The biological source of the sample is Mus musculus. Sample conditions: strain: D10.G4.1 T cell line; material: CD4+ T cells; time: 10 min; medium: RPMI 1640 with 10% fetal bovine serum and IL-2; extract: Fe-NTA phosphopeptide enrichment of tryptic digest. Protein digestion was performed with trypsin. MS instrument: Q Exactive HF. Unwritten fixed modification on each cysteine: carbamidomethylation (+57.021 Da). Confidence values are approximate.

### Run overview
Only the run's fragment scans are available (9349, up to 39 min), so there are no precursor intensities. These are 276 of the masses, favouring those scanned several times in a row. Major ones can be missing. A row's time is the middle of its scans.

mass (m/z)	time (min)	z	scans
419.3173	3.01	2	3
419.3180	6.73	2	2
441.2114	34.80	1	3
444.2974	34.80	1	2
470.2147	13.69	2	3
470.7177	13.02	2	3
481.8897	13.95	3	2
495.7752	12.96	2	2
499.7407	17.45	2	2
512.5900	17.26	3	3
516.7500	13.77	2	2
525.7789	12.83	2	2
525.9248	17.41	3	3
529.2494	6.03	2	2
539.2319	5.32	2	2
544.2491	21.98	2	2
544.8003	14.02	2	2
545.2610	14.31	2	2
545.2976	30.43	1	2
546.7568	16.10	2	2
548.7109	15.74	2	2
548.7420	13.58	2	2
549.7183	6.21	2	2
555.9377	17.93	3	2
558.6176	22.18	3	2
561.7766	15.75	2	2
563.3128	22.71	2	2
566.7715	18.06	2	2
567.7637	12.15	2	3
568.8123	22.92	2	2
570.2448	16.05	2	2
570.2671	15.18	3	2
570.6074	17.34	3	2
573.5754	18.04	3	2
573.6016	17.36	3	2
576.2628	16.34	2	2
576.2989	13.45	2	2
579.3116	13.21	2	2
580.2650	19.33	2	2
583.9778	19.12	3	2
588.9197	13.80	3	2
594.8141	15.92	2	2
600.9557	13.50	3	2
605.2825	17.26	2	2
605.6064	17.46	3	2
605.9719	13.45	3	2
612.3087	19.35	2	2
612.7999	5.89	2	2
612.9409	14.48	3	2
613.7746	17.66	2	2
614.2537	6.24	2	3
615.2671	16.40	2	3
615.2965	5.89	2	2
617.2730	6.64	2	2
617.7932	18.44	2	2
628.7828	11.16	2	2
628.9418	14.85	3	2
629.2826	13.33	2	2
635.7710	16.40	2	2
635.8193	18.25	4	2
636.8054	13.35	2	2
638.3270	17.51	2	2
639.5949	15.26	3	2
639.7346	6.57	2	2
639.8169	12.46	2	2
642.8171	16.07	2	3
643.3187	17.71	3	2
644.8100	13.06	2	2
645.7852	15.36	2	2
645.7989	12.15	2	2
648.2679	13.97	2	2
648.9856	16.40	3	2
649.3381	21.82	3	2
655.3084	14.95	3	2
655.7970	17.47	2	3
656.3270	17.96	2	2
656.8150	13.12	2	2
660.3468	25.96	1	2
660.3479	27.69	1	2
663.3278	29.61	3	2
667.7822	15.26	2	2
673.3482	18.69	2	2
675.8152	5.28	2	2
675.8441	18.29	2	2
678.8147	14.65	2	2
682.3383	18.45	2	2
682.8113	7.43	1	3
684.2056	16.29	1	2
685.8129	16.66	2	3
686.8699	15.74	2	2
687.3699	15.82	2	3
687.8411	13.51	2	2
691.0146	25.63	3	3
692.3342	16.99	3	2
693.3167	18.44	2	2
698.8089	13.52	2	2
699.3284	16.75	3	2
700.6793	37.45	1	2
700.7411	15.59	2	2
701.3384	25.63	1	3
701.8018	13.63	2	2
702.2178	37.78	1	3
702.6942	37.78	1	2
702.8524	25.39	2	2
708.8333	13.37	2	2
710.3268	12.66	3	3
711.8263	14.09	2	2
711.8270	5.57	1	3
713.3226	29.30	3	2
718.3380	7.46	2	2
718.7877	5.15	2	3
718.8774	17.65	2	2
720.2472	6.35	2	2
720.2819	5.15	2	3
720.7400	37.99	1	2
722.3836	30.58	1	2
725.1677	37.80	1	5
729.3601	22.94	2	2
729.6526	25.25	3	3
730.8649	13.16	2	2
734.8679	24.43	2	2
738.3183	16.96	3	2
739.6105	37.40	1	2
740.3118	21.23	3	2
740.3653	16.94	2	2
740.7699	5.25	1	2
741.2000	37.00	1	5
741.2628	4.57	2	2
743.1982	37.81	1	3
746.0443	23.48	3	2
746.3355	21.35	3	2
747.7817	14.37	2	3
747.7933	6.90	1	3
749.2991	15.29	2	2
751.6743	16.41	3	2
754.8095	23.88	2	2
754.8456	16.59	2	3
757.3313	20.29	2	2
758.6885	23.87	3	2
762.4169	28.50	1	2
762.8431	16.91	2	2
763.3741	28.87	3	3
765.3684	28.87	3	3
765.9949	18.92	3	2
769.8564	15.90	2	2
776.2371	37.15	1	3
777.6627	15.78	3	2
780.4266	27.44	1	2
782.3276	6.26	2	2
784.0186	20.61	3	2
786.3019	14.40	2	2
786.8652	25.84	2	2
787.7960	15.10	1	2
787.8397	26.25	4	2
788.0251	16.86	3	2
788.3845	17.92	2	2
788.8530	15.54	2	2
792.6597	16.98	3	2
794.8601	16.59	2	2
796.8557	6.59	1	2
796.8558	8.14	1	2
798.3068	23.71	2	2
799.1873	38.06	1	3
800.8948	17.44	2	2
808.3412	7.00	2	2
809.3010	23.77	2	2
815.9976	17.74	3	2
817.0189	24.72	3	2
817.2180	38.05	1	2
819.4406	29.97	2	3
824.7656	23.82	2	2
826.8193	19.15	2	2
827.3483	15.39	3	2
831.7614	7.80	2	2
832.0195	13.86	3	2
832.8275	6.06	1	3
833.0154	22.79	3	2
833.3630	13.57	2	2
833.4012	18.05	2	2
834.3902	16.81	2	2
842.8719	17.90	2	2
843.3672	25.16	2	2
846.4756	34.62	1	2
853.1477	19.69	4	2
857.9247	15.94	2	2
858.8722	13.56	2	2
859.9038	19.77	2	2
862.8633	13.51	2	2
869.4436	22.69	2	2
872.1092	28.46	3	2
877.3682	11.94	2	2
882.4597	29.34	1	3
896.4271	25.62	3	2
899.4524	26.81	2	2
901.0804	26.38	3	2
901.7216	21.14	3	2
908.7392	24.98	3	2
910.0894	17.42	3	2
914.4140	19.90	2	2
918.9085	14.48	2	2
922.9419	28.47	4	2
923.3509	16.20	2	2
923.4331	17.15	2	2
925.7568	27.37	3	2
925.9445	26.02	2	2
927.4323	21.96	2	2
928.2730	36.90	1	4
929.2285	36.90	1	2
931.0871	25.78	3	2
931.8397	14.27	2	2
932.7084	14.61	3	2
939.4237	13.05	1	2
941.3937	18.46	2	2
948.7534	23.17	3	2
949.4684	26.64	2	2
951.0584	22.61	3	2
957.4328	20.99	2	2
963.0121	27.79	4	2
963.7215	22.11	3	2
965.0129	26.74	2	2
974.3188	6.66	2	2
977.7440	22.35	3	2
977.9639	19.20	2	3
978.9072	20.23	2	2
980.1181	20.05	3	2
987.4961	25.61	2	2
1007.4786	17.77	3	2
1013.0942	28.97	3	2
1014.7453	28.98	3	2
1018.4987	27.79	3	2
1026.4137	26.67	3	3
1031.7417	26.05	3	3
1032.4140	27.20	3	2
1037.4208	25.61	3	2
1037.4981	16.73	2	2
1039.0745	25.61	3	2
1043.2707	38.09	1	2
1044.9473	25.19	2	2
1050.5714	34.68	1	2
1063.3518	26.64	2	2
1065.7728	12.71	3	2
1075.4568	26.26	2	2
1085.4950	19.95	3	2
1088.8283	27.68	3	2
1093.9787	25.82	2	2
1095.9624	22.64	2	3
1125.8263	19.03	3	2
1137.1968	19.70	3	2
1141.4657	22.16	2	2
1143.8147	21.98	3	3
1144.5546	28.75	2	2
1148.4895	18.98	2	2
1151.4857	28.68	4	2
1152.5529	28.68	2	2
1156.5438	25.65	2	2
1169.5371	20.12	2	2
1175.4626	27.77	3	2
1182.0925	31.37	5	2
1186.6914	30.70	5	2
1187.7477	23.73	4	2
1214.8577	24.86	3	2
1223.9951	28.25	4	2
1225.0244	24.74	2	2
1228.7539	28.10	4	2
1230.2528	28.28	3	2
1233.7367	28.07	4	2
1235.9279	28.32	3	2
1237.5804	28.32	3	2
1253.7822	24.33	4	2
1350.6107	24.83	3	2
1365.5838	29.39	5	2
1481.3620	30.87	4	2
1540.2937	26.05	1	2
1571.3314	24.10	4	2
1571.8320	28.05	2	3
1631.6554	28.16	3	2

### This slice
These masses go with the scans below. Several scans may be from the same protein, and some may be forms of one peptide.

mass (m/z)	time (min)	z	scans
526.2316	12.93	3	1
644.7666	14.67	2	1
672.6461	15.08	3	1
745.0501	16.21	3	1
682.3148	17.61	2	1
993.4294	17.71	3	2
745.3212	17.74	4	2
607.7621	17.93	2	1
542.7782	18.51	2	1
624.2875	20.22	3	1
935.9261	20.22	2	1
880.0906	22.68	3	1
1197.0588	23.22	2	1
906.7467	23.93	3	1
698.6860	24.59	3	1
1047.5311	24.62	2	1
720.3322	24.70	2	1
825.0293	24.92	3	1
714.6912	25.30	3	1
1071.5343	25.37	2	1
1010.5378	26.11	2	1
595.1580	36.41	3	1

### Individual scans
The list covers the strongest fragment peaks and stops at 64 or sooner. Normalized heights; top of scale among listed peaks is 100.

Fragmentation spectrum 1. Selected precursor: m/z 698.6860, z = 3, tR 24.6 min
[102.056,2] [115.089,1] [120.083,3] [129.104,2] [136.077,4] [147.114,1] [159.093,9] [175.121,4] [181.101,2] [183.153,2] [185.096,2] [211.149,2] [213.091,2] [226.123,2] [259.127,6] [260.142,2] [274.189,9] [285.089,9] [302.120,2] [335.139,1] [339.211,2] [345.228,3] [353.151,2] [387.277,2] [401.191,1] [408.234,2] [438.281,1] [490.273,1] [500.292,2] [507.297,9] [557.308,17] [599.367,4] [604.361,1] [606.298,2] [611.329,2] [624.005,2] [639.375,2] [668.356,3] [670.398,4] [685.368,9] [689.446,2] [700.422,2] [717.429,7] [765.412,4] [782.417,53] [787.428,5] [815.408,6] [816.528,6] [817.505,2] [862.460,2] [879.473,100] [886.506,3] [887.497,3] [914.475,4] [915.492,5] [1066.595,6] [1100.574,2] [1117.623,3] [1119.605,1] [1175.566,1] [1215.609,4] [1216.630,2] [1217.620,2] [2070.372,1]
Top hit: VPLQS(ph)PIVWDPPQGPEVR
Assignment confidence: confident
Lower-ranked matches: none in contention
Protein: Coiled-coil domain-containing protein 88B (Ccdc88b, Q4QRL3)
Fragment matches:
m/z 879.473: y(8)
m/z 782.417: y(7)
m/z 557.308: y(5)
m/z 274.189: y(2)
m/z 507.297: b(5)-H3PO4
m/z 159.093: immonium W
m/z 685.368: y(6)
m/z 717.429: b(7)-H3PO4
m/z 815.408: b(7)
m/z 175.121: y(1)
m/z 914.475: b(8)
m/z 1215.609: b(10)
m/z 1117.623: b(10)-H3PO4
m/z 500.292: y(4)
m/z 862.460: y(8)-NH3
m/z 1100.574: b(9)
m/z 102.056: immonium E
m/z 604.361: b(6)-H3PO4
m/z 438.281: b(4)

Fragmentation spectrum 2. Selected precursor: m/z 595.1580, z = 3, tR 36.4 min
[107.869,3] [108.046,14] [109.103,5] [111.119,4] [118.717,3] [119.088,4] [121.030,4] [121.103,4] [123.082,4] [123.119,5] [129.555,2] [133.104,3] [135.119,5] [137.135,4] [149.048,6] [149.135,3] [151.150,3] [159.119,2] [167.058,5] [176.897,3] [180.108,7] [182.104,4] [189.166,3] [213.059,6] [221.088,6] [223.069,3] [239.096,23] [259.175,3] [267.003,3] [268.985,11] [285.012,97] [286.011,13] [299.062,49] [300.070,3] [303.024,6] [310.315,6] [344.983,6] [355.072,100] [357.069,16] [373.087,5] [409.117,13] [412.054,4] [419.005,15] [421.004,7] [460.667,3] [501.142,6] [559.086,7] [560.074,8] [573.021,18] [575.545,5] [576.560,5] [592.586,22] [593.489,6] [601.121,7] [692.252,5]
Top hit: no reliable match

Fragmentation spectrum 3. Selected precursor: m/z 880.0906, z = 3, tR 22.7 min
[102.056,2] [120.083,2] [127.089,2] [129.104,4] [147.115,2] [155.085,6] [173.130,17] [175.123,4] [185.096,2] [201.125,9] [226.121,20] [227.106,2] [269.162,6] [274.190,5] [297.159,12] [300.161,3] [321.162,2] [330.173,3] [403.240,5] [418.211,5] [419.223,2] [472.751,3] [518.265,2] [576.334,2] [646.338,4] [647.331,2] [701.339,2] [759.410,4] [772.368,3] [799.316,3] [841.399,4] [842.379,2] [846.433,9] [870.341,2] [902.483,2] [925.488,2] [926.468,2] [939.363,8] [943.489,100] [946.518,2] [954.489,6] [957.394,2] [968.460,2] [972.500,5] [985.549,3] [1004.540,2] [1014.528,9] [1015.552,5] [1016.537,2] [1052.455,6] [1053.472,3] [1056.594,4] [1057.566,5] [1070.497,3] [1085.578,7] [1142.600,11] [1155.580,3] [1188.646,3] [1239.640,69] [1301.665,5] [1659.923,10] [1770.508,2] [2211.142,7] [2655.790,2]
Top hit: SLEPPPGS(ph)PGEASLPGAAPSLQDEVR
Assignment confidence: tentative
Lower-ranked matches: SLEPPPGSPGEAS(ph)LPGAAPSLQDEVR (doubtful)
These differ only in where the modification sits.
Protein: Coiled-coil domain-containing protein 88B (Ccdc88b, Q4QRL3)
Fragment matches for the leading candidate:
m/z 943.489: y(8)
m/z 1239.640: y(12)
m/z 226.121: int PGA
m/z 173.130: a(2)
m/z 297.159: int PGAA
m/z 1142.600: y(11)
m/z 201.125: b(2)
m/z 846.433: y(7)
m/z 1014.528: y(9)
m/z 2211.142: y(23)-H3PO4
m/z 1085.578: y(10)
m/z 155.085: int PG
m/z 274.190: y(2)
m/z 1301.665: b(14)-H3PO4
m/z 403.240: y(3)
m/z 175.123: y(1)
m/z 759.410: y(6)
m/z 330.173: b(3)
m/z 925.488: y(8)-H2O
m/z 926.468: y(8)-NH3
m/z 127.089: int PG-CO
m/z 227.106: int EP
m/z 102.056: immonium E
m/z 518.265: y(4)

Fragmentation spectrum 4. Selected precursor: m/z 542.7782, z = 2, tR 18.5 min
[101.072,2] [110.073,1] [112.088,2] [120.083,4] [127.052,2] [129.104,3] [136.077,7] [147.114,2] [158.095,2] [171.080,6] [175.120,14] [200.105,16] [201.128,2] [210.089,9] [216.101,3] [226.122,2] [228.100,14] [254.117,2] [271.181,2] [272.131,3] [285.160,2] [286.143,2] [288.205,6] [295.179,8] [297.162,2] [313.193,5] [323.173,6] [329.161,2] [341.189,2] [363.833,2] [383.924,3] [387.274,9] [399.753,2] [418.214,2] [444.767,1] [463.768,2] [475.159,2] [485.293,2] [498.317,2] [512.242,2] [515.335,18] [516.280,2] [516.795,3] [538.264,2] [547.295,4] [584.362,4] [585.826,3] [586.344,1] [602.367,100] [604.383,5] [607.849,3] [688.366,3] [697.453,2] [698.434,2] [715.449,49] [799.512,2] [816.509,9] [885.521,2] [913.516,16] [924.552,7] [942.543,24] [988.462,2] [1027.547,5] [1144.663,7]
Top hit: TS(ph)TLSQVLR
Assignment confidence: leaning
Lower-ranked matches: T(ph)STLSQVLR (doubtful)
These differ only in where the modification sits.
Protein: Protein FAM114A2 (Fam114a2, Q8VE88)
Fragment matches for the leading candidate:
m/z 602.367: y(5)
m/z 715.449: y(6)
m/z 515.335: y(4)
m/z 175.120: y(1)
m/z 387.274: y(3)
m/z 288.205: y(2)
m/z 171.080: b(2)-H3PO4
m/z 584.362: y(5)-H2O
m/z 216.101: int SQ
m/z 885.521: y(8)-H3PO4
m/z 101.072: immonium Q
m/z 271.181: y(2)-NH3
m/z 112.088: immonium R-NH3
m/z 158.095: y(1)-NH3

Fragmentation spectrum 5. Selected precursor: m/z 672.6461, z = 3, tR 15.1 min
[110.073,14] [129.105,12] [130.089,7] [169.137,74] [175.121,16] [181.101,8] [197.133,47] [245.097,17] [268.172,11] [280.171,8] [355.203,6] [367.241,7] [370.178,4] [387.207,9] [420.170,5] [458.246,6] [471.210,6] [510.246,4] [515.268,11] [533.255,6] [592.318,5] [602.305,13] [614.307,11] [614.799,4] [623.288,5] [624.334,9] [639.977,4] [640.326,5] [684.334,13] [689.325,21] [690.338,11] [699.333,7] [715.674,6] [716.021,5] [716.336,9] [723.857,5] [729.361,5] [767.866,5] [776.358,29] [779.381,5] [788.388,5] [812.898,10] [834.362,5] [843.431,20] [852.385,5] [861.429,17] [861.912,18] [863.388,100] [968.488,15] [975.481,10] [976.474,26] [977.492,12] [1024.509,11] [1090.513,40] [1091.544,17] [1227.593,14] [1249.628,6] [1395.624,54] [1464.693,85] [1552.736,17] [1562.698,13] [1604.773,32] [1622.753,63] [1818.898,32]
Top hit: VPVASPS(ph)AHNISSSSGAPDR
Assignment confidence: tentative
Lower-ranked matches: VPVAS(ph)PSAHNISSSSGAPDR (doubtful)
These differ only in where the modification sits.
Protein: Serine/threonine-protein kinase MARK2 (Mark2, Q05512)
Fragment matches for the leading candidate:
m/z 863.388: y(9)
m/z 1464.693: y(15)-H3PO4
m/z 169.137: a(2)
m/z 1622.753: y(17)-H3PO4
m/z 197.133: b(2)
m/z 1090.513: y(11)
m/z 1818.898: y(19)-H3PO4
m/z 776.358: y(8)
m/z 976.474: y(10)
m/z 689.325: y(7)
m/z 861.429: y(18)-H3PO4^2
m/z 175.121: y(1)
m/z 1227.593: y(12)
m/z 110.073: immonium H
m/z 1562.698: y(15)
m/z 684.334: y(14)-H3PO4^2
m/z 515.268: y(5)
m/z 387.207: y(3)
m/z 367.241: b(4)
m/z 458.246: y(4)
m/z 370.178: y(3)-NH3
m/z 639.977: prec-H3PO4^3

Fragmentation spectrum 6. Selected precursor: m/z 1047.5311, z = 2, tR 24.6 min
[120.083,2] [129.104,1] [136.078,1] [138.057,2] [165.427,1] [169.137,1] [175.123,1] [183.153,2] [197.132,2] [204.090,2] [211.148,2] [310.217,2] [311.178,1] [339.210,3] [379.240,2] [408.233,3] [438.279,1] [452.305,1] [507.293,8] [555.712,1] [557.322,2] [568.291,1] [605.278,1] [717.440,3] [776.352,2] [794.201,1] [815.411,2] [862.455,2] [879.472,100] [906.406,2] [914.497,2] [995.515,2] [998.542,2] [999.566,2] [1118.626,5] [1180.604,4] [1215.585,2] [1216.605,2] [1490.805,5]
The same neutral mass as scan 1, in a different charge state and at about the same time. Recurring here: scan 1's b(4), b(7), b(10), y(1), y(5) and y(8).
Top hit: VPLQS(ph)PIVWDPPQGPEVR
Assignment confidence: fairly confident
Lower-ranked matches: none in contention
Protein: Coiled-coil domain-containing protein 88B (Ccdc88b, Q4QRL3)
Fragment matches:
m/z 879.472: y(8)
m/z 507.293: b(5)-H3PO4
m/z 1180.604: y(10)
m/z 339.210: int PLQ
m/z 717.440: b(7)-H3PO4
m/z 862.455: y(8)-NH3
m/z 815.411: b(7)
m/z 310.217: b(3)
m/z 998.542: prec-H3PO4^2
m/z 1215.585: b(10)
m/z 197.132: b(2)
m/z 211.148: int PL
m/z 557.322: y(5)
m/z 183.153: int PL-CO
m/z 914.497: b(8)
m/z 438.279: b(4)
m/z 175.123: y(1)
m/z 605.278: b(5)
m/z 169.137: a(2)

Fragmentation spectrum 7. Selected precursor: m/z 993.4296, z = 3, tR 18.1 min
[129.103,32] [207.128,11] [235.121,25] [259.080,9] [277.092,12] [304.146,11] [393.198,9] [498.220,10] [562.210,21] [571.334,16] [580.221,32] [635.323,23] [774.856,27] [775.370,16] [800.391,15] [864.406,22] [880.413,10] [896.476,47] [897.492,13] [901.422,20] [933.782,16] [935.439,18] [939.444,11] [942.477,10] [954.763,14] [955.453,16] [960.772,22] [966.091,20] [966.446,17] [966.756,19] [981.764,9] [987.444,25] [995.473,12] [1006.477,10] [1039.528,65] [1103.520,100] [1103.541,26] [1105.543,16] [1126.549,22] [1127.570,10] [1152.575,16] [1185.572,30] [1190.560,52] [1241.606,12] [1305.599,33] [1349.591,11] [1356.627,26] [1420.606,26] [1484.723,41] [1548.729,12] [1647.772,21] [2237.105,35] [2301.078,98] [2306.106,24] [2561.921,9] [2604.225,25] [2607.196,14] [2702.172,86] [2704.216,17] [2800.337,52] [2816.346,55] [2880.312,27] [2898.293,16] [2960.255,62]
Top hit: EM(ox)PHS(ph)PSGPESVVKDDSPAANDLEM(ox)AR
Assignment confidence: leaning
Lower-ranked matches: none in contention
Protein: Sp110 nuclear body protein (Sp110, Q8BVK9), if the peptide is right
Fragment matches:
m/z 1103.520: y(10)
m/z 2301.078: y(22)
m/z 2702.172: y(25)
m/z 1039.528: y(10)-CH4SO
m/z 1190.560: y(11)
m/z 1305.599: y(12)
m/z 580.221: b(5)-H3PO4
m/z 1185.572: y(23)-H3PO4^2
m/z 774.856: y(14)^2
m/z 1420.606: y(13)
m/z 2604.225: y(25)-H3PO4
m/z 987.444: prec-H2O^3
m/z 635.323: y(5)
m/z 1126.549: y(11)-CH4SO
m/z 960.772: prec-H3PO4^3
m/z 864.406: y(7)
m/z 1647.772: y(15)
m/z 935.439: y(8)
m/z 800.391: y(7)-CH4SO
m/z 277.092: b(2)
m/z 1548.729: y(14)
m/z 1006.477: y(9)
m/z 942.477: y(9)-CH4SO
m/z 259.080: b(2)-H2O
m/z 393.198: y(3)

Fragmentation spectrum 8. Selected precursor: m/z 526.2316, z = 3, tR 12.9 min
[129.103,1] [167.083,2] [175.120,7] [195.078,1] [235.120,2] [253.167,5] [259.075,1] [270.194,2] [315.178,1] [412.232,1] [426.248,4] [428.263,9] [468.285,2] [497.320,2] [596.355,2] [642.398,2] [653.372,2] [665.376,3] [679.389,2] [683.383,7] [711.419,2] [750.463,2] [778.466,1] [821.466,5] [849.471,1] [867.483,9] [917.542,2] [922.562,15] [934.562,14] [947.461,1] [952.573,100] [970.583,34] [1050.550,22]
Top hit: EM(ox)PHS(ph)PSGPESVVK
Assignment confidence: doubtful
Lower-ranked matches: EM(ox)PHSPSGPES(ph)VVK (doubtful); EM(ox)PHSPS(ph)GPESVVK (doubtful)
These differ only in where the modification sits.
Protein: Sp110 nuclear body protein (Sp110, Q8BVK9), if the peptide is right
Fragment matches for the leading candidate:
m/z 129.103: y(1)-H2O
m/z 259.075: b(2)-H2O

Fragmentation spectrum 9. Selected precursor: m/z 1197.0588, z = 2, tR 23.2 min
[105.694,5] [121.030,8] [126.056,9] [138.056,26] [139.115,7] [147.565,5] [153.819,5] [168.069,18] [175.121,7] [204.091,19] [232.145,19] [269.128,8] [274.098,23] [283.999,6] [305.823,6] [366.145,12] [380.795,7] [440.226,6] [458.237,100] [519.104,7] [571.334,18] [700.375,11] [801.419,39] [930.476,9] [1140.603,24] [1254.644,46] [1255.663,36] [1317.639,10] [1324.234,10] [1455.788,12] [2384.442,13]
Top hit: LGADGAGSTES(ph)LGGPLETELPEGR
Assignment confidence: tentative
Lower-ranked matches: LGADGAGS(ph)TESLGGPLETELPEGR (doubtful); LGADGAGST(ph)ESLGGPLETELPEGR (doubtful)
These differ only in where the modification sits.
Protein: Coiled-coil domain-containing protein 88B (Ccdc88b, Q4QRL3)
Fragment matches for the leading candidate:
m/z 458.237: y(4)
m/z 1254.644: y(12)
m/z 801.419: y(7)
m/z 1140.603: y(10)
m/z 232.145: y(2)
m/z 700.375: y(6)
m/z 175.121: y(1)
m/z 440.226: y(4)-H2O

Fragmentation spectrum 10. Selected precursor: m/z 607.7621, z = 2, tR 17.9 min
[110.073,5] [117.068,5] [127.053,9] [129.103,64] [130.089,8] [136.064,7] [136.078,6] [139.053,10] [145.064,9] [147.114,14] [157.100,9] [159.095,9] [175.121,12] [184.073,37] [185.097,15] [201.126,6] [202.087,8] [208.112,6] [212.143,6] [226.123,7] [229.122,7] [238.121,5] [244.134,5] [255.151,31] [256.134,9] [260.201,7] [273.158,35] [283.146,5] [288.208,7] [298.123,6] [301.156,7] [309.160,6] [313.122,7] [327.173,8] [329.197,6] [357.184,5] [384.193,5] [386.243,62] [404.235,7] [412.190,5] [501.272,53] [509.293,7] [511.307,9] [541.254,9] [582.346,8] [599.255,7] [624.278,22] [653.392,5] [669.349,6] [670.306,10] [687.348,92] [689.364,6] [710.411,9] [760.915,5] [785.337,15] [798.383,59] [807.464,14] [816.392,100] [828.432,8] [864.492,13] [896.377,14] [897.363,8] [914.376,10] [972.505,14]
Top hit: GSGVEWDGS(ph)IK
Assignment confidence: confident
Lower-ranked matches: none in contention
Protein: Coiled-coil domain-containing protein 88B (Ccdc88b, Q4QRL3)
Fragment matches:
m/z 129.103: y(1)-H2O
m/z 386.243: y(4)-H3PO4
m/z 501.272: y(5)-H3PO4
m/z 184.073: b(3)-H2O
m/z 273.158: a(4)
m/z 785.337: y(6)
m/z 147.114: y(1)
m/z 972.505: y(9)-H3PO4
m/z 896.377: y(7)-H2O
m/z 914.376: y(7)
m/z 157.100: int GV
m/z 159.095: immonium W
m/z 127.053: b(2)-H2O
m/z 145.064: b(2)
m/z 202.087: b(3)
m/z 897.363: y(7)-NH3
m/z 130.089: y(1)-NH3
m/z 229.122: int VE
m/z 260.201: y(2)
m/z 599.255: y(5)
m/z 301.156: b(4)
m/z 226.123: int SGV-H2O
m/z 201.126: int VE-CO
m/z 117.068: a(2)
m/z 244.134: int SGV
m/z 283.146: b(4)-H2O
m/z 412.190: b(5)-H2O

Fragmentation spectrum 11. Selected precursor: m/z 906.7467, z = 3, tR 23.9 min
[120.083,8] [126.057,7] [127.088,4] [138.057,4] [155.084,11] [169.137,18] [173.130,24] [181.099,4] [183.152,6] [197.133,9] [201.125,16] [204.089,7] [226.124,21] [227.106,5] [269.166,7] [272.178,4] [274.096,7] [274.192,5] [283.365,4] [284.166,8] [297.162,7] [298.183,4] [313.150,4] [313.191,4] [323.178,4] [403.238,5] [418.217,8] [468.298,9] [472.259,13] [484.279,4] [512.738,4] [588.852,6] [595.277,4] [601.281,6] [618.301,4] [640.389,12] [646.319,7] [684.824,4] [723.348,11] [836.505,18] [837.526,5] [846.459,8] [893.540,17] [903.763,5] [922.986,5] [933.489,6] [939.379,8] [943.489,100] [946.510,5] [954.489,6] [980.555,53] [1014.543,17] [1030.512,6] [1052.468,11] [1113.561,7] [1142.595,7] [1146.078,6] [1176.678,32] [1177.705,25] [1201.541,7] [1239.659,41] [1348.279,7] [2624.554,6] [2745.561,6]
Top hit: SLEPPPGS(ph)PGEAS(ph)LPGAAPSLQDEVR
Assignment confidence: tentative
Lower-ranked matches: none in contention
Protein: Coiled-coil domain-containing protein 88B (Ccdc88b, Q4QRL3), if the peptide is right
Fragment matches:
m/z 943.489: y(8)
m/z 1239.659: y(12)
m/z 173.130: a(2)
m/z 1014.543: y(9)
m/z 201.125: b(2)
m/z 472.259: y(8)^2
m/z 1142.595: y(11)
m/z 646.319: y(5)
m/z 1030.512: b(11)-H3PO4
m/z 274.192: y(2)
m/z 403.238: y(3)

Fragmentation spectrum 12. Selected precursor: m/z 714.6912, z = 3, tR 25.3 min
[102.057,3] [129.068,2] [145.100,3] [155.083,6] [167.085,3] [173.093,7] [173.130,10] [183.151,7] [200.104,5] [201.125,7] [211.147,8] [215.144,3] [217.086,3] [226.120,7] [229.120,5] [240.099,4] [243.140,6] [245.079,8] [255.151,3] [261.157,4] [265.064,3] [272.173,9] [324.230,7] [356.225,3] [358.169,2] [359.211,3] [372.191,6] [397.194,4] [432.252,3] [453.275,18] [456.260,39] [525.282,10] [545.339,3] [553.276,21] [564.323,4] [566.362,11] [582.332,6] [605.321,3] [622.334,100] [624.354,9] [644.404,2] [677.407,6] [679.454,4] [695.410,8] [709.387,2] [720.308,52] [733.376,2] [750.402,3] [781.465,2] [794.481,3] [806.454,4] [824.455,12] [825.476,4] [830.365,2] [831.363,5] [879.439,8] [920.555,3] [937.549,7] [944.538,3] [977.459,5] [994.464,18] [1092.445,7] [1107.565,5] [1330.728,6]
Top hit: ATAQPIIEILDEQPS(ph)PSPR
Assignment confidence: confident
Lower-ranked matches: none in contention
Protein: Sp110 nuclear body protein (Sp110, Q8BVK9)
Fragment matches:
m/z 622.334: y(6)-H3PO4
m/z 720.308: y(6)
m/z 456.260: y(4)
m/z 994.464: y(9)-H3PO4
m/z 453.275: int PIIE
m/z 824.455: b(8)
m/z 566.362: int PIIEI
m/z 525.282: y(5)-H3PO4
m/z 272.173: y(2)
m/z 879.439: y(8)-H3PO4
m/z 695.410: b(7)
m/z 245.079: int DE
m/z 211.147: int PI
m/z 173.093: b(2)
m/z 937.549: b(9)
m/z 183.151: int PI-CO
m/z 201.125: int LD-CO
m/z 1092.445: y(9)
m/z 226.120: b(3)-H2O
m/z 324.230: int PII
m/z 677.407: b(7)-H2O
m/z 582.332: b(6)
m/z 372.191: b(4)
m/z 155.083: b(2)-H2O
m/z 229.120: int LD
m/z 1107.565: y(10)-H3PO4
m/z 200.104: int AQ
m/z 564.323: b(6)-H2O
m/z 806.454: b(8)-H2O
m/z 255.151: y(2)-NH3
m/z 359.211: y(3)
m/z 145.100: a(2)
m/z 102.057: immonium E
m/z 750.402: y(7)-H3PO4
m/z 830.365: y(7)-H2O

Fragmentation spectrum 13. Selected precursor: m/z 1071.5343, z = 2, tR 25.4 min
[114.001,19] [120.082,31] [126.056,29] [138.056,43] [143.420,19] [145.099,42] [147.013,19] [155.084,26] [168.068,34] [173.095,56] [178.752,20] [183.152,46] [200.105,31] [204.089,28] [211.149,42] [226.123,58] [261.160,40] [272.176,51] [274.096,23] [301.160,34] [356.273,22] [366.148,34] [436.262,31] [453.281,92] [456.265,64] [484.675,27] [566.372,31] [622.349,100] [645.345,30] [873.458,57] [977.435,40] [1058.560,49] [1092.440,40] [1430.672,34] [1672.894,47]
The same neutral mass as scan 12, in a different charge state and at about the same time. Recurring here: that scan's b(2), y(2), y(4) and y(9).
Top hit: ATAQPIIEILDEQPS(ph)PSPR
Assignment confidence: leaning
Lower-ranked matches: ATAQPIIEILDEQPSPS(ph)PR (doubtful)
These differ only in where the modification sits.
Protein: Sp110 nuclear body protein (Sp110, Q8BVK9)
Fragment matches for the leading candidate:
m/z 456.265: y(4)
m/z 173.095: b(2)
m/z 272.176: y(2)
m/z 1672.894: y(15)-H3PO4
m/z 145.099: a(2)
m/z 1092.440: y(9)
m/z 155.084: b(2)-H2O

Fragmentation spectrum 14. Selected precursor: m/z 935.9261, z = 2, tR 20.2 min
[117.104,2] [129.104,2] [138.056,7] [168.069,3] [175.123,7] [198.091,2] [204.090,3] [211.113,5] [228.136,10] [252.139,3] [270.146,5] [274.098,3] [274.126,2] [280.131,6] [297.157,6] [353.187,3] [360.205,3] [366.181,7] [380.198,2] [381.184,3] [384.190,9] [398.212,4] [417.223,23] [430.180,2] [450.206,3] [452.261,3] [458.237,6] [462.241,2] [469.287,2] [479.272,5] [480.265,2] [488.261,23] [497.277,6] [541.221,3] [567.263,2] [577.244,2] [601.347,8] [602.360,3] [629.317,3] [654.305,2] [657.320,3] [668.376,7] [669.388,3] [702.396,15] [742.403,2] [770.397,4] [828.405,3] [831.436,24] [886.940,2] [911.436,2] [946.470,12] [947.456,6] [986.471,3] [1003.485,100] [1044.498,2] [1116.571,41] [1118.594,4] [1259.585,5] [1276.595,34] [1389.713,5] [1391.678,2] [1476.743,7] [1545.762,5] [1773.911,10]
Top hit: VQS(ph)SLCLGDETLAGGQR
Assignment confidence: fairly confident
Lower-ranked matches: none in contention
Protein: Coiled-coil domain-containing protein 88B (Ccdc88b, Q4QRL3)
Fragment matches:
m/z 1003.485: y(10)
m/z 1116.571: y(11)
m/z 1276.595: y(12)
m/z 831.436: y(8)
m/z 417.223: y(4)
m/z 488.261: y(5)
m/z 702.396: y(7)
m/z 946.470: y(9)
m/z 228.136: b(2)
m/z 384.190: b(4)-H3PO4
m/z 601.347: y(6)
m/z 175.123: y(1)
m/z 497.277: b(5)-H3PO4
m/z 297.157: b(3)-H3PO4
m/z 1259.585: y(12)-NH3
m/z 211.113: b(2)-NH3
m/z 770.397: b(7)-H3PO4
m/z 360.205: y(3)
m/z 986.471: y(10)-NH3
m/z 577.244: b(5)-H2O
m/z 886.940: prec-H3PO4^2

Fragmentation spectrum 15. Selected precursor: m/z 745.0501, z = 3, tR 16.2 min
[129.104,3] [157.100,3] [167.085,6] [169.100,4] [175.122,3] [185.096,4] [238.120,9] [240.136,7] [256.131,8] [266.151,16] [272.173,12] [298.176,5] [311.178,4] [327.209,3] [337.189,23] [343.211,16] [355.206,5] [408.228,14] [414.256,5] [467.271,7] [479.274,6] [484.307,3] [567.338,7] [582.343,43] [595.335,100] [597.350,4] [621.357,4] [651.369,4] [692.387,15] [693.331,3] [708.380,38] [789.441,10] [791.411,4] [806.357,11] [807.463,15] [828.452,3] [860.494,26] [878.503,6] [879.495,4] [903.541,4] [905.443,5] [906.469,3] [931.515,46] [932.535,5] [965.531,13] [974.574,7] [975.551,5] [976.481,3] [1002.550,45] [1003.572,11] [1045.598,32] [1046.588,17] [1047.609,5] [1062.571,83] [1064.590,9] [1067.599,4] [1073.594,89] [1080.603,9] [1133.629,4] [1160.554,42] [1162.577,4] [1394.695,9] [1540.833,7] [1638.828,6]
Top hit: RAPAAQPPAAAAPSAVGS(ph)PAAAPR
Assignment confidence: confident
Lower-ranked matches: none in contention
Protein: Coiled-coil-helix-coiled-coil-helix domain-containing protein 2 (Chchd2, Q9D1L0)
Fragment matches:
m/z 595.335: b(6)
m/z 1073.594: b(12)
m/z 1062.571: y(12)-H3PO4
m/z 931.515: b(10)
m/z 1002.550: b(11)
m/z 582.343: y(6)
m/z 1160.554: y(12)
m/z 708.380: y(8)-H3PO4
m/z 1045.598: a(12)
m/z 337.189: int PPAA
m/z 343.211: y(3)
m/z 266.151: int PPA
m/z 692.387: b(7)
m/z 408.228: int PPAAA
m/z 965.531: y(11)-H3PO4
m/z 272.173: y(2)
m/z 806.357: y(8)
m/z 789.441: b(8)
m/z 238.120: int APS-H2O
m/z 256.131: int APS
m/z 467.271: b(5)
m/z 567.338: a(6)
m/z 240.136: int APA
m/z 1540.833: y(18)-H3PO4
m/z 1638.828: y(18)
m/z 298.176: b(6)^2
m/z 169.100: int AP
m/z 651.369: y(7)-H3PO4
m/z 129.104: int VG-CO
m/z 157.100: int VG
m/z 175.122: y(1)

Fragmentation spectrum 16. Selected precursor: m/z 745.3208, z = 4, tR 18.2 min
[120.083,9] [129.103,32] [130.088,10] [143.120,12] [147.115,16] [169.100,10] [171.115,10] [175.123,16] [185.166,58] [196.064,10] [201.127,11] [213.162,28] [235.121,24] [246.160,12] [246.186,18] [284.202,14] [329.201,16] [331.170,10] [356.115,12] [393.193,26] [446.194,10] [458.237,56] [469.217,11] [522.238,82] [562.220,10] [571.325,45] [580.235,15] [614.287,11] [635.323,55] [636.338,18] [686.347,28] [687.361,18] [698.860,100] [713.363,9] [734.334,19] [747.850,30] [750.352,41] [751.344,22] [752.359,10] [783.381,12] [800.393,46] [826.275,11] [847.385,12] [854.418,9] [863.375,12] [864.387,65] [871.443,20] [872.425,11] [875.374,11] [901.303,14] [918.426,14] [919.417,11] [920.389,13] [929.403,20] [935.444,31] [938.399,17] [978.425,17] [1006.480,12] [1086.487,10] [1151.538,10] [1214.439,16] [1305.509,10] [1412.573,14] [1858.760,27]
Top hit: EM(ox)PHS(ph)PSGPESVVKDDSPAANDLEM(ox)AR
Assignment confidence: leaning
Lower-ranked matches: EM(ox)PHSPS(ph)GPESVVKDDSPAANDLEM(ox)AR (doubtful)
These differ only in where the modification sits.
Protein: Sp110 nuclear body protein (Sp110, Q8BVK9)
Fragment matches for the leading candidate:
m/z 522.238: y(4)
m/z 864.387: y(7)
m/z 458.237: y(4)-CH4SO
m/z 635.323: y(5)
m/z 800.393: y(7)-CH4SO
m/z 571.325: y(5)-CH4SO
m/z 750.352: y(6)
m/z 935.444: y(8)
m/z 686.347: y(6)-CH4SO
m/z 1858.760: b(17)-NH3
m/z 393.193: y(3)
m/z 938.399: b(17)^2
m/z 175.123: y(1)
m/z 1214.439: b(11)-H2O
m/z 580.235: b(5)-H3PO4
m/z 1412.573: b(13)-H2O
m/z 901.303: b(8)-H2O
m/z 1006.480: y(9)
m/z 246.160: y(2)
m/z 847.385: y(7)-NH3
m/z 446.194: int KDDS
m/z 1086.487: y(10)-NH3

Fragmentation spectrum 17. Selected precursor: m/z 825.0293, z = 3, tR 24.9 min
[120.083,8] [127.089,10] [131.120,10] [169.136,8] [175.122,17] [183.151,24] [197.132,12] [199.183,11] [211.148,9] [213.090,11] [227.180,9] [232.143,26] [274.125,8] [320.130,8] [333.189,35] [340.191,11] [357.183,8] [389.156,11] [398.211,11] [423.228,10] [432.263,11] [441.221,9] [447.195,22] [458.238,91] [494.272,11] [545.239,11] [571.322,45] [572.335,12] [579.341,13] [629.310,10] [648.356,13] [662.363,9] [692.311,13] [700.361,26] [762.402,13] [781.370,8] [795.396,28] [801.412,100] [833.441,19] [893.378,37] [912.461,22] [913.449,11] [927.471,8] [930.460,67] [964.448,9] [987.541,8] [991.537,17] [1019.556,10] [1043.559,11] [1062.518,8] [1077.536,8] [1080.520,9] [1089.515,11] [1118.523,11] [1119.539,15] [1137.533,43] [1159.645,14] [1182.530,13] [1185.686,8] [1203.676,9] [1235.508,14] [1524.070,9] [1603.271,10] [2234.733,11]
Top hit: LGADGAGS(ph)TES(ph)LGGPLETELPEGR
Assignment confidence: tentative
Lower-ranked matches: LGADGAGST(ph)ES(ph)LGGPLETELPEGR (doubtful); LGADGAGS(ph)T(ph)ESLGGPLETELPEGR (doubtful)
These differ only in where the modification sits.
Protein: Coiled-coil domain-containing protein 88B (Ccdc88b, Q4QRL3)
Fragment matches for the leading candidate:
m/z 801.412: y(7)
m/z 458.238: y(4)
m/z 930.460: y(8)
m/z 571.322: y(5)
m/z 232.143: y(2)
m/z 700.361: y(6)
m/z 1235.508: b(14)-H3PO4
m/z 357.183: b(4)

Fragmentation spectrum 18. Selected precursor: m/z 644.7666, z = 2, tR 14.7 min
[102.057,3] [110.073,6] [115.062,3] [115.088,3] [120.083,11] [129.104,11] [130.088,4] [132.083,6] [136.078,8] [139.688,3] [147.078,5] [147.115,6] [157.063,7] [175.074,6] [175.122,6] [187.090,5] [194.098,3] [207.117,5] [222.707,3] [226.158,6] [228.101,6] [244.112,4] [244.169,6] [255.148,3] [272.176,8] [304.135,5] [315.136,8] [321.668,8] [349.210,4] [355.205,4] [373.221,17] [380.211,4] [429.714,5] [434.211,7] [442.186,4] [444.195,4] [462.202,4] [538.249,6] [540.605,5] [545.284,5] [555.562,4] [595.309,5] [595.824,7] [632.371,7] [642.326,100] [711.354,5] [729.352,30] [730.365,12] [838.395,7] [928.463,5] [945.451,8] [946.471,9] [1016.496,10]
Top hit: SSAS(ph)FSPGDTPR
Assignment confidence: fairly confident
Lower-ranked matches: SSASFS(ph)PGDTPR (doubtful)
These differ only in where the modification sits.
Protein: Coiled-coil domain-containing protein 88B (Ccdc88b, Q4QRL3)
Fragment matches for the leading candidate:
m/z 642.326: y(6)
m/z 729.352: y(7)
m/z 373.221: y(3)
m/z 120.083: immonium F
m/z 1016.496: y(10)-H3PO4
m/z 315.136: b(4)-H3PO4
m/z 945.451: y(9)-H3PO4
m/z 272.176: y(2)
m/z 321.668: y(6)^2
m/z 157.063: b(2)-H2O
m/z 228.101: b(3)-H2O
m/z 175.074: b(2)
m/z 175.122: y(1)
m/z 545.284: y(5)
m/z 429.714: y(8)-H2O^2
m/z 711.354: y(7)-H2O
m/z 147.078: a(2)
m/z 462.202: b(5)-H3PO4
m/z 355.205: y(3)-H2O
m/z 255.148: y(2)-NH3

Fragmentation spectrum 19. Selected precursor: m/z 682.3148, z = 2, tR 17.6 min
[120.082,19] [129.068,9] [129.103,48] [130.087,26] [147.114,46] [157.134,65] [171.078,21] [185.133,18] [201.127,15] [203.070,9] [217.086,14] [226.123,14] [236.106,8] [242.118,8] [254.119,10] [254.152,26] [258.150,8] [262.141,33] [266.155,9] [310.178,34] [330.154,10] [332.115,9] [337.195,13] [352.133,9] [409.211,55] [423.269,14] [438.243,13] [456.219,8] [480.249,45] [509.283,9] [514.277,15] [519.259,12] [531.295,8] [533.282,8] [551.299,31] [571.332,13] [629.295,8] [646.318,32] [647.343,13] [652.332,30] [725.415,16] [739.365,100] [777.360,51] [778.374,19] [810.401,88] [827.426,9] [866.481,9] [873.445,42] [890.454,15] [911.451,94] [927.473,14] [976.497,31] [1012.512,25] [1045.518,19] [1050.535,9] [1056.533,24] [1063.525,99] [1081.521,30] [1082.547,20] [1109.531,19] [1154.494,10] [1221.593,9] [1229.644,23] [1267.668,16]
Top hit: ALS(ph)TTASTAAFDK
Assignment confidence: confident
Lower-ranked matches: none in contention
Protein: Selenocysteine-specific elongation factor (Eefsec, Q9JHW4)
Fragment matches:
m/z 739.365: y(7)
m/z 911.451: y(9)
m/z 810.401: y(8)
m/z 157.134: a(2)
m/z 409.211: y(3)
m/z 129.103: y(1)-H2O
m/z 147.114: y(1)
m/z 480.249: y(4)
m/z 262.141: y(2)
m/z 1081.521: y(11)-H3PO4
m/z 652.332: y(6)
m/z 254.152: b(3)-H3PO4
m/z 130.087: y(1)-NH3
m/z 1012.512: y(10)
m/z 120.082: immonium F
m/z 352.133: b(3)
m/z 533.282: y(5)-H2O

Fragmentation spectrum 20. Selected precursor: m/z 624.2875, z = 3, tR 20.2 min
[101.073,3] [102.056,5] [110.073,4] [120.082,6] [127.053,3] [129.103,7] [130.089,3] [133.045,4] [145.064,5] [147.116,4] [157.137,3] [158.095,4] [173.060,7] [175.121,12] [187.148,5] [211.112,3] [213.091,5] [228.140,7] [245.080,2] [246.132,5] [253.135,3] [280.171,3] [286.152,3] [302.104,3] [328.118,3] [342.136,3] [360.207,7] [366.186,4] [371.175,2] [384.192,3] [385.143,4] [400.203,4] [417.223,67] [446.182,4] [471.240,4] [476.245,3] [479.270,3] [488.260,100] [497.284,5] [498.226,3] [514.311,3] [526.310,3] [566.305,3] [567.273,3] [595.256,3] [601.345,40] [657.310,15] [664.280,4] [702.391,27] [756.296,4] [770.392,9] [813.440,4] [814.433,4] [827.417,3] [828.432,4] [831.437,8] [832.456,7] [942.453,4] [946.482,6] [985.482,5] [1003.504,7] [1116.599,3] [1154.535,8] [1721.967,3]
Same neutral mass as scan 14, at another charge and at about the same time. Shared peaks include scan 14's y(1), y(4), y(5), y(6), y(7) and y(8).
Top hit: VQS(ph)SLCLGDETLAGGQR
Assignment confidence: tentative
Lower-ranked matches: VQSS(ph)LCLGDETLAGGQR (tentative)
These differ only in where the modification sits.
Protein: Coiled-coil domain-containing protein 88B (Ccdc88b, Q4QRL3)
Fragment matches for the leading candidate:
m/z 488.260: y(5)
m/z 417.223: y(4)
m/z 601.345: y(6)
m/z 702.391: y(7)
m/z 657.310: b(6)-H3PO4
m/z 175.121: y(1)
m/z 770.392: b(7)-H3PO4
m/z 831.437: y(8)
m/z 102.056: immonium E
m/z 985.482: y(10)-H2O
m/z 133.045: immonium C(cam)
m/z 158.095: y(1)-NH3
m/z 384.192: b(4)-H3PO4
m/z 101.073: immonium Q
m/z 827.417: b(8)-H3PO4
m/z 286.152: y(2)-NH3
m/z 595.256: b(5)
m/z 245.080: int DE

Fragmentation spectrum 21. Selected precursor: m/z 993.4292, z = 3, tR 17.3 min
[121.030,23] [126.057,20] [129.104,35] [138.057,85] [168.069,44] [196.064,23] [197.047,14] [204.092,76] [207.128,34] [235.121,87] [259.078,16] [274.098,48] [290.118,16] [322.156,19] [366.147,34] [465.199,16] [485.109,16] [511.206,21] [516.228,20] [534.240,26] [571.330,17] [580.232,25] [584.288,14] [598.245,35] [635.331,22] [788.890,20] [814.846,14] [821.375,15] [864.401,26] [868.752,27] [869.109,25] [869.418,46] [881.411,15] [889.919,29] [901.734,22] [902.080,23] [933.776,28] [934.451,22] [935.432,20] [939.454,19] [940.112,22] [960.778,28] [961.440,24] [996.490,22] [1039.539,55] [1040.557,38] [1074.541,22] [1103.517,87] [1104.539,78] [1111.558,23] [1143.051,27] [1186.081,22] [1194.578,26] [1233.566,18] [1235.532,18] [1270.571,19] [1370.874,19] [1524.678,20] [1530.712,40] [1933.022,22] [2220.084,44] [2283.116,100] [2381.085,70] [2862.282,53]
Top hit: EM(ox)PHSPSGPESVVKDDS(ph)PAANDLEM(ox)AR
Assignment confidence: tentative
Lower-ranked matches: none in contention
Protein: Sp110 nuclear body protein (Sp110, Q8BVK9), if the peptide is right
Fragment matches:
m/z 2283.116: y(22)-H3PO4
m/z 1103.517: y(10)
m/z 2381.085: y(22)
m/z 1039.539: y(10)-CH4SO
m/z 1530.712: y(14)-H3PO4
m/z 598.245: b(5)
m/z 960.778: prec-H3PO4^3
m/z 864.401: y(7)
m/z 534.240: b(5)-CH4SO
m/z 580.232: b(5)-H2O
m/z 635.331: y(5)
m/z 511.206: b(4)
m/z 935.432: y(8)
m/z 571.330: y(5)-CH4SO
m/z 259.078: b(2)-H2O
m/z 814.846: y(14)^2

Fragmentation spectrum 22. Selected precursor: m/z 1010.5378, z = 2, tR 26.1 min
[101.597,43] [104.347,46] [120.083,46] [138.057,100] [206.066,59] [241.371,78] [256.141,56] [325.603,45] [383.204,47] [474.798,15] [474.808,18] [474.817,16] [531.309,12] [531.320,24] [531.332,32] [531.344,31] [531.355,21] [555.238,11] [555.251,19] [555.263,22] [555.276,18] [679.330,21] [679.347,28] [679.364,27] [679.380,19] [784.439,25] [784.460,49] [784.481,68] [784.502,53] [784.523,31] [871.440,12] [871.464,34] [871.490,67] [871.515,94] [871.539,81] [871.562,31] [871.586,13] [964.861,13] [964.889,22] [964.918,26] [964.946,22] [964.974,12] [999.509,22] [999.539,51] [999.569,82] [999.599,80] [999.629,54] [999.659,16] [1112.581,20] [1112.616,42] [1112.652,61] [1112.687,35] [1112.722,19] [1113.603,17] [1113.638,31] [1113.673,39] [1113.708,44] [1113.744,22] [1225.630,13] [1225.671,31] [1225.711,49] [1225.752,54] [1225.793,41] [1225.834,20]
Top hit: ELTGS(ph)NLLLQSPGVLTAAR
Assignment confidence: leaning
Lower-ranked matches: ELT(ph)GSNLLLQSPGVLTAAR (doubtful)
These differ only in where the modification sits.
Protein: Protein EVI2A (Evi2a, P20934)
Fragment matches for the leading candidate:
m/z 871.490: y(9)
m/z 999.539: y(10)
m/z 784.460: y(8)
m/z 1225.711: y(12)
m/z 1112.616: y(11)
m/z 531.320: y(5)

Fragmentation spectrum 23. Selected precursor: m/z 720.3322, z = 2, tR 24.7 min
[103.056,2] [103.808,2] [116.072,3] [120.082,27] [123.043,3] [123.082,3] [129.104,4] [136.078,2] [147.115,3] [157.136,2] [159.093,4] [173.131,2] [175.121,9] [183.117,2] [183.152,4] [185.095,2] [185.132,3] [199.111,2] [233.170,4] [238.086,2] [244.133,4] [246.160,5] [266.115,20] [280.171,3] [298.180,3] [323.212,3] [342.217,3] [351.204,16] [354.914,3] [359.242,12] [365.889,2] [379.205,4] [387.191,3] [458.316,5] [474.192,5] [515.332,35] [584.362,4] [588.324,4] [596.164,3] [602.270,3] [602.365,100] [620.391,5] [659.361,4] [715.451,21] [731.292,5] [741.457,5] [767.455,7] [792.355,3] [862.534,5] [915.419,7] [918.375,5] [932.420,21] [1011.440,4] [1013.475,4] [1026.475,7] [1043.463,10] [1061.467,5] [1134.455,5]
Top hit: (pyro)-QGPLENVY(ph)ESIK
Assignment confidence: doubtful
Lower-ranked matches: (pyro)-QGPLENVYES(ph)IK (doubtful)
These differ only in where the modification sits.
Protein: Lck-interacting transmembrane adapter 1 (Lime1, Q9EQR5), if the peptide is right
Fragment matches for the leading candidate:
m/z 932.420: y(7)
m/z 266.115: b(3)
m/z 1043.463: y(8)-H2O
m/z 1061.467: y(8)
m/z 147.115: y(1)
m/z 136.078: immonium Y

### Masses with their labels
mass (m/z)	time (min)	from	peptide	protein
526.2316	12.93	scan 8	EM(ox)PHS(ph)PSGPESVVK (only a guess)	Sp110, if the peptide is right
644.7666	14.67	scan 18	SSAS(ph)FSPGDTPR (site uncertain)	Ccdc88b
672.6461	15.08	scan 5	VPVASPS(ph)AHNISSSSGAPDR (site uncertain)	Mark2
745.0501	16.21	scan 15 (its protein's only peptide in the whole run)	RAPAAQPPAAAAPSAVGS(ph)PAAAPR	Chchd2 (rests on one peptide)
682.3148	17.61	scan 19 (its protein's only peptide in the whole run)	ALS(ph)TTASTAAFDK	Eefsec (rests on one peptide)
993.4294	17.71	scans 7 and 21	EM(ox)PHS(ph)PSGPESVVKDDSPAANDLEM(ox)AR (uncertain)	Sp110, if the peptide is right
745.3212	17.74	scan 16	EM(ox)PHS(ph)PSGPESVVKDDSPAANDLEM(ox)AR (site uncertain)	Sp110
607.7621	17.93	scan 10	GSGVEWDGS(ph)IK	Ccdc88b
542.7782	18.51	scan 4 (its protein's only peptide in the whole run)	TS(ph)TLSQVLR (site uncertain)	Fam114a2 (rests on one peptide)
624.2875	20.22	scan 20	VQS(ph)SLCLGDETLAGGQR (site uncertain)	Ccdc88b
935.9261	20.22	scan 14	VQS(ph)SLCLGDETLAGGQR	Ccdc88b
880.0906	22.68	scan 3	SLEPPPGS(ph)PGEASLPGAAPSLQDEVR (site uncertain)	Ccdc88b
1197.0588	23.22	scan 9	LGADGAGSTES(ph)LGGPLETELPEGR (site uncertain)	Ccdc88b
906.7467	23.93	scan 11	SLEPPPGS(ph)PGEAS(ph)LPGAAPSLQDEVR (uncertain)	Ccdc88b, if the peptide is right
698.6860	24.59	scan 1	VPLQS(ph)PIVWDPPQGPEVR	Ccdc88b
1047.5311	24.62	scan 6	VPLQS(ph)PIVWDPPQGPEVR	Ccdc88b
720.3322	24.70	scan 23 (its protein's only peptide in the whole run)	(pyro)-QGPLENVY(ph)ESIK (only a guess)	Lime1, if the peptide is right (rests on one peptide)
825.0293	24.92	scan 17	LGADGAGS(ph)TES(ph)LGGPLETELPEGR (site uncertain)	Ccdc88b
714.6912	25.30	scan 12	ATAQPIIEILDEQPS(ph)PSPR	Sp110
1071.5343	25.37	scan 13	ATAQPIIEILDEQPS(ph)PSPR (site uncertain)	Sp110
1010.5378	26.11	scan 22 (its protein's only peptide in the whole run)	ELTGS(ph)NLLLQSPGVLTAAR (site uncertain)	Evi2a (rests on one peptide)
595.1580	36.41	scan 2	no label	-

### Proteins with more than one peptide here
- Scans 1, 3, 6, 9, 10, 14, 17, 18 and 20: 6 peptides of Coiled-coil domain-containing protein 88B (Ccdc88b, Q4QRL3). These scans cover residues 434-459, 601-618, 1343-1366, 1382-1398, 1410-1421 and 1441-1451 of its 1481 residues. Scan 11 may belong here too.
- Scans 12, 13 and 16: 2 peptides of Sp110 nuclear body protein (Sp110, Q8BVK9). These scans cover residues 161-179 and 210-236 of its 445 residues. Scans 7, 8 and 21 may belong here too.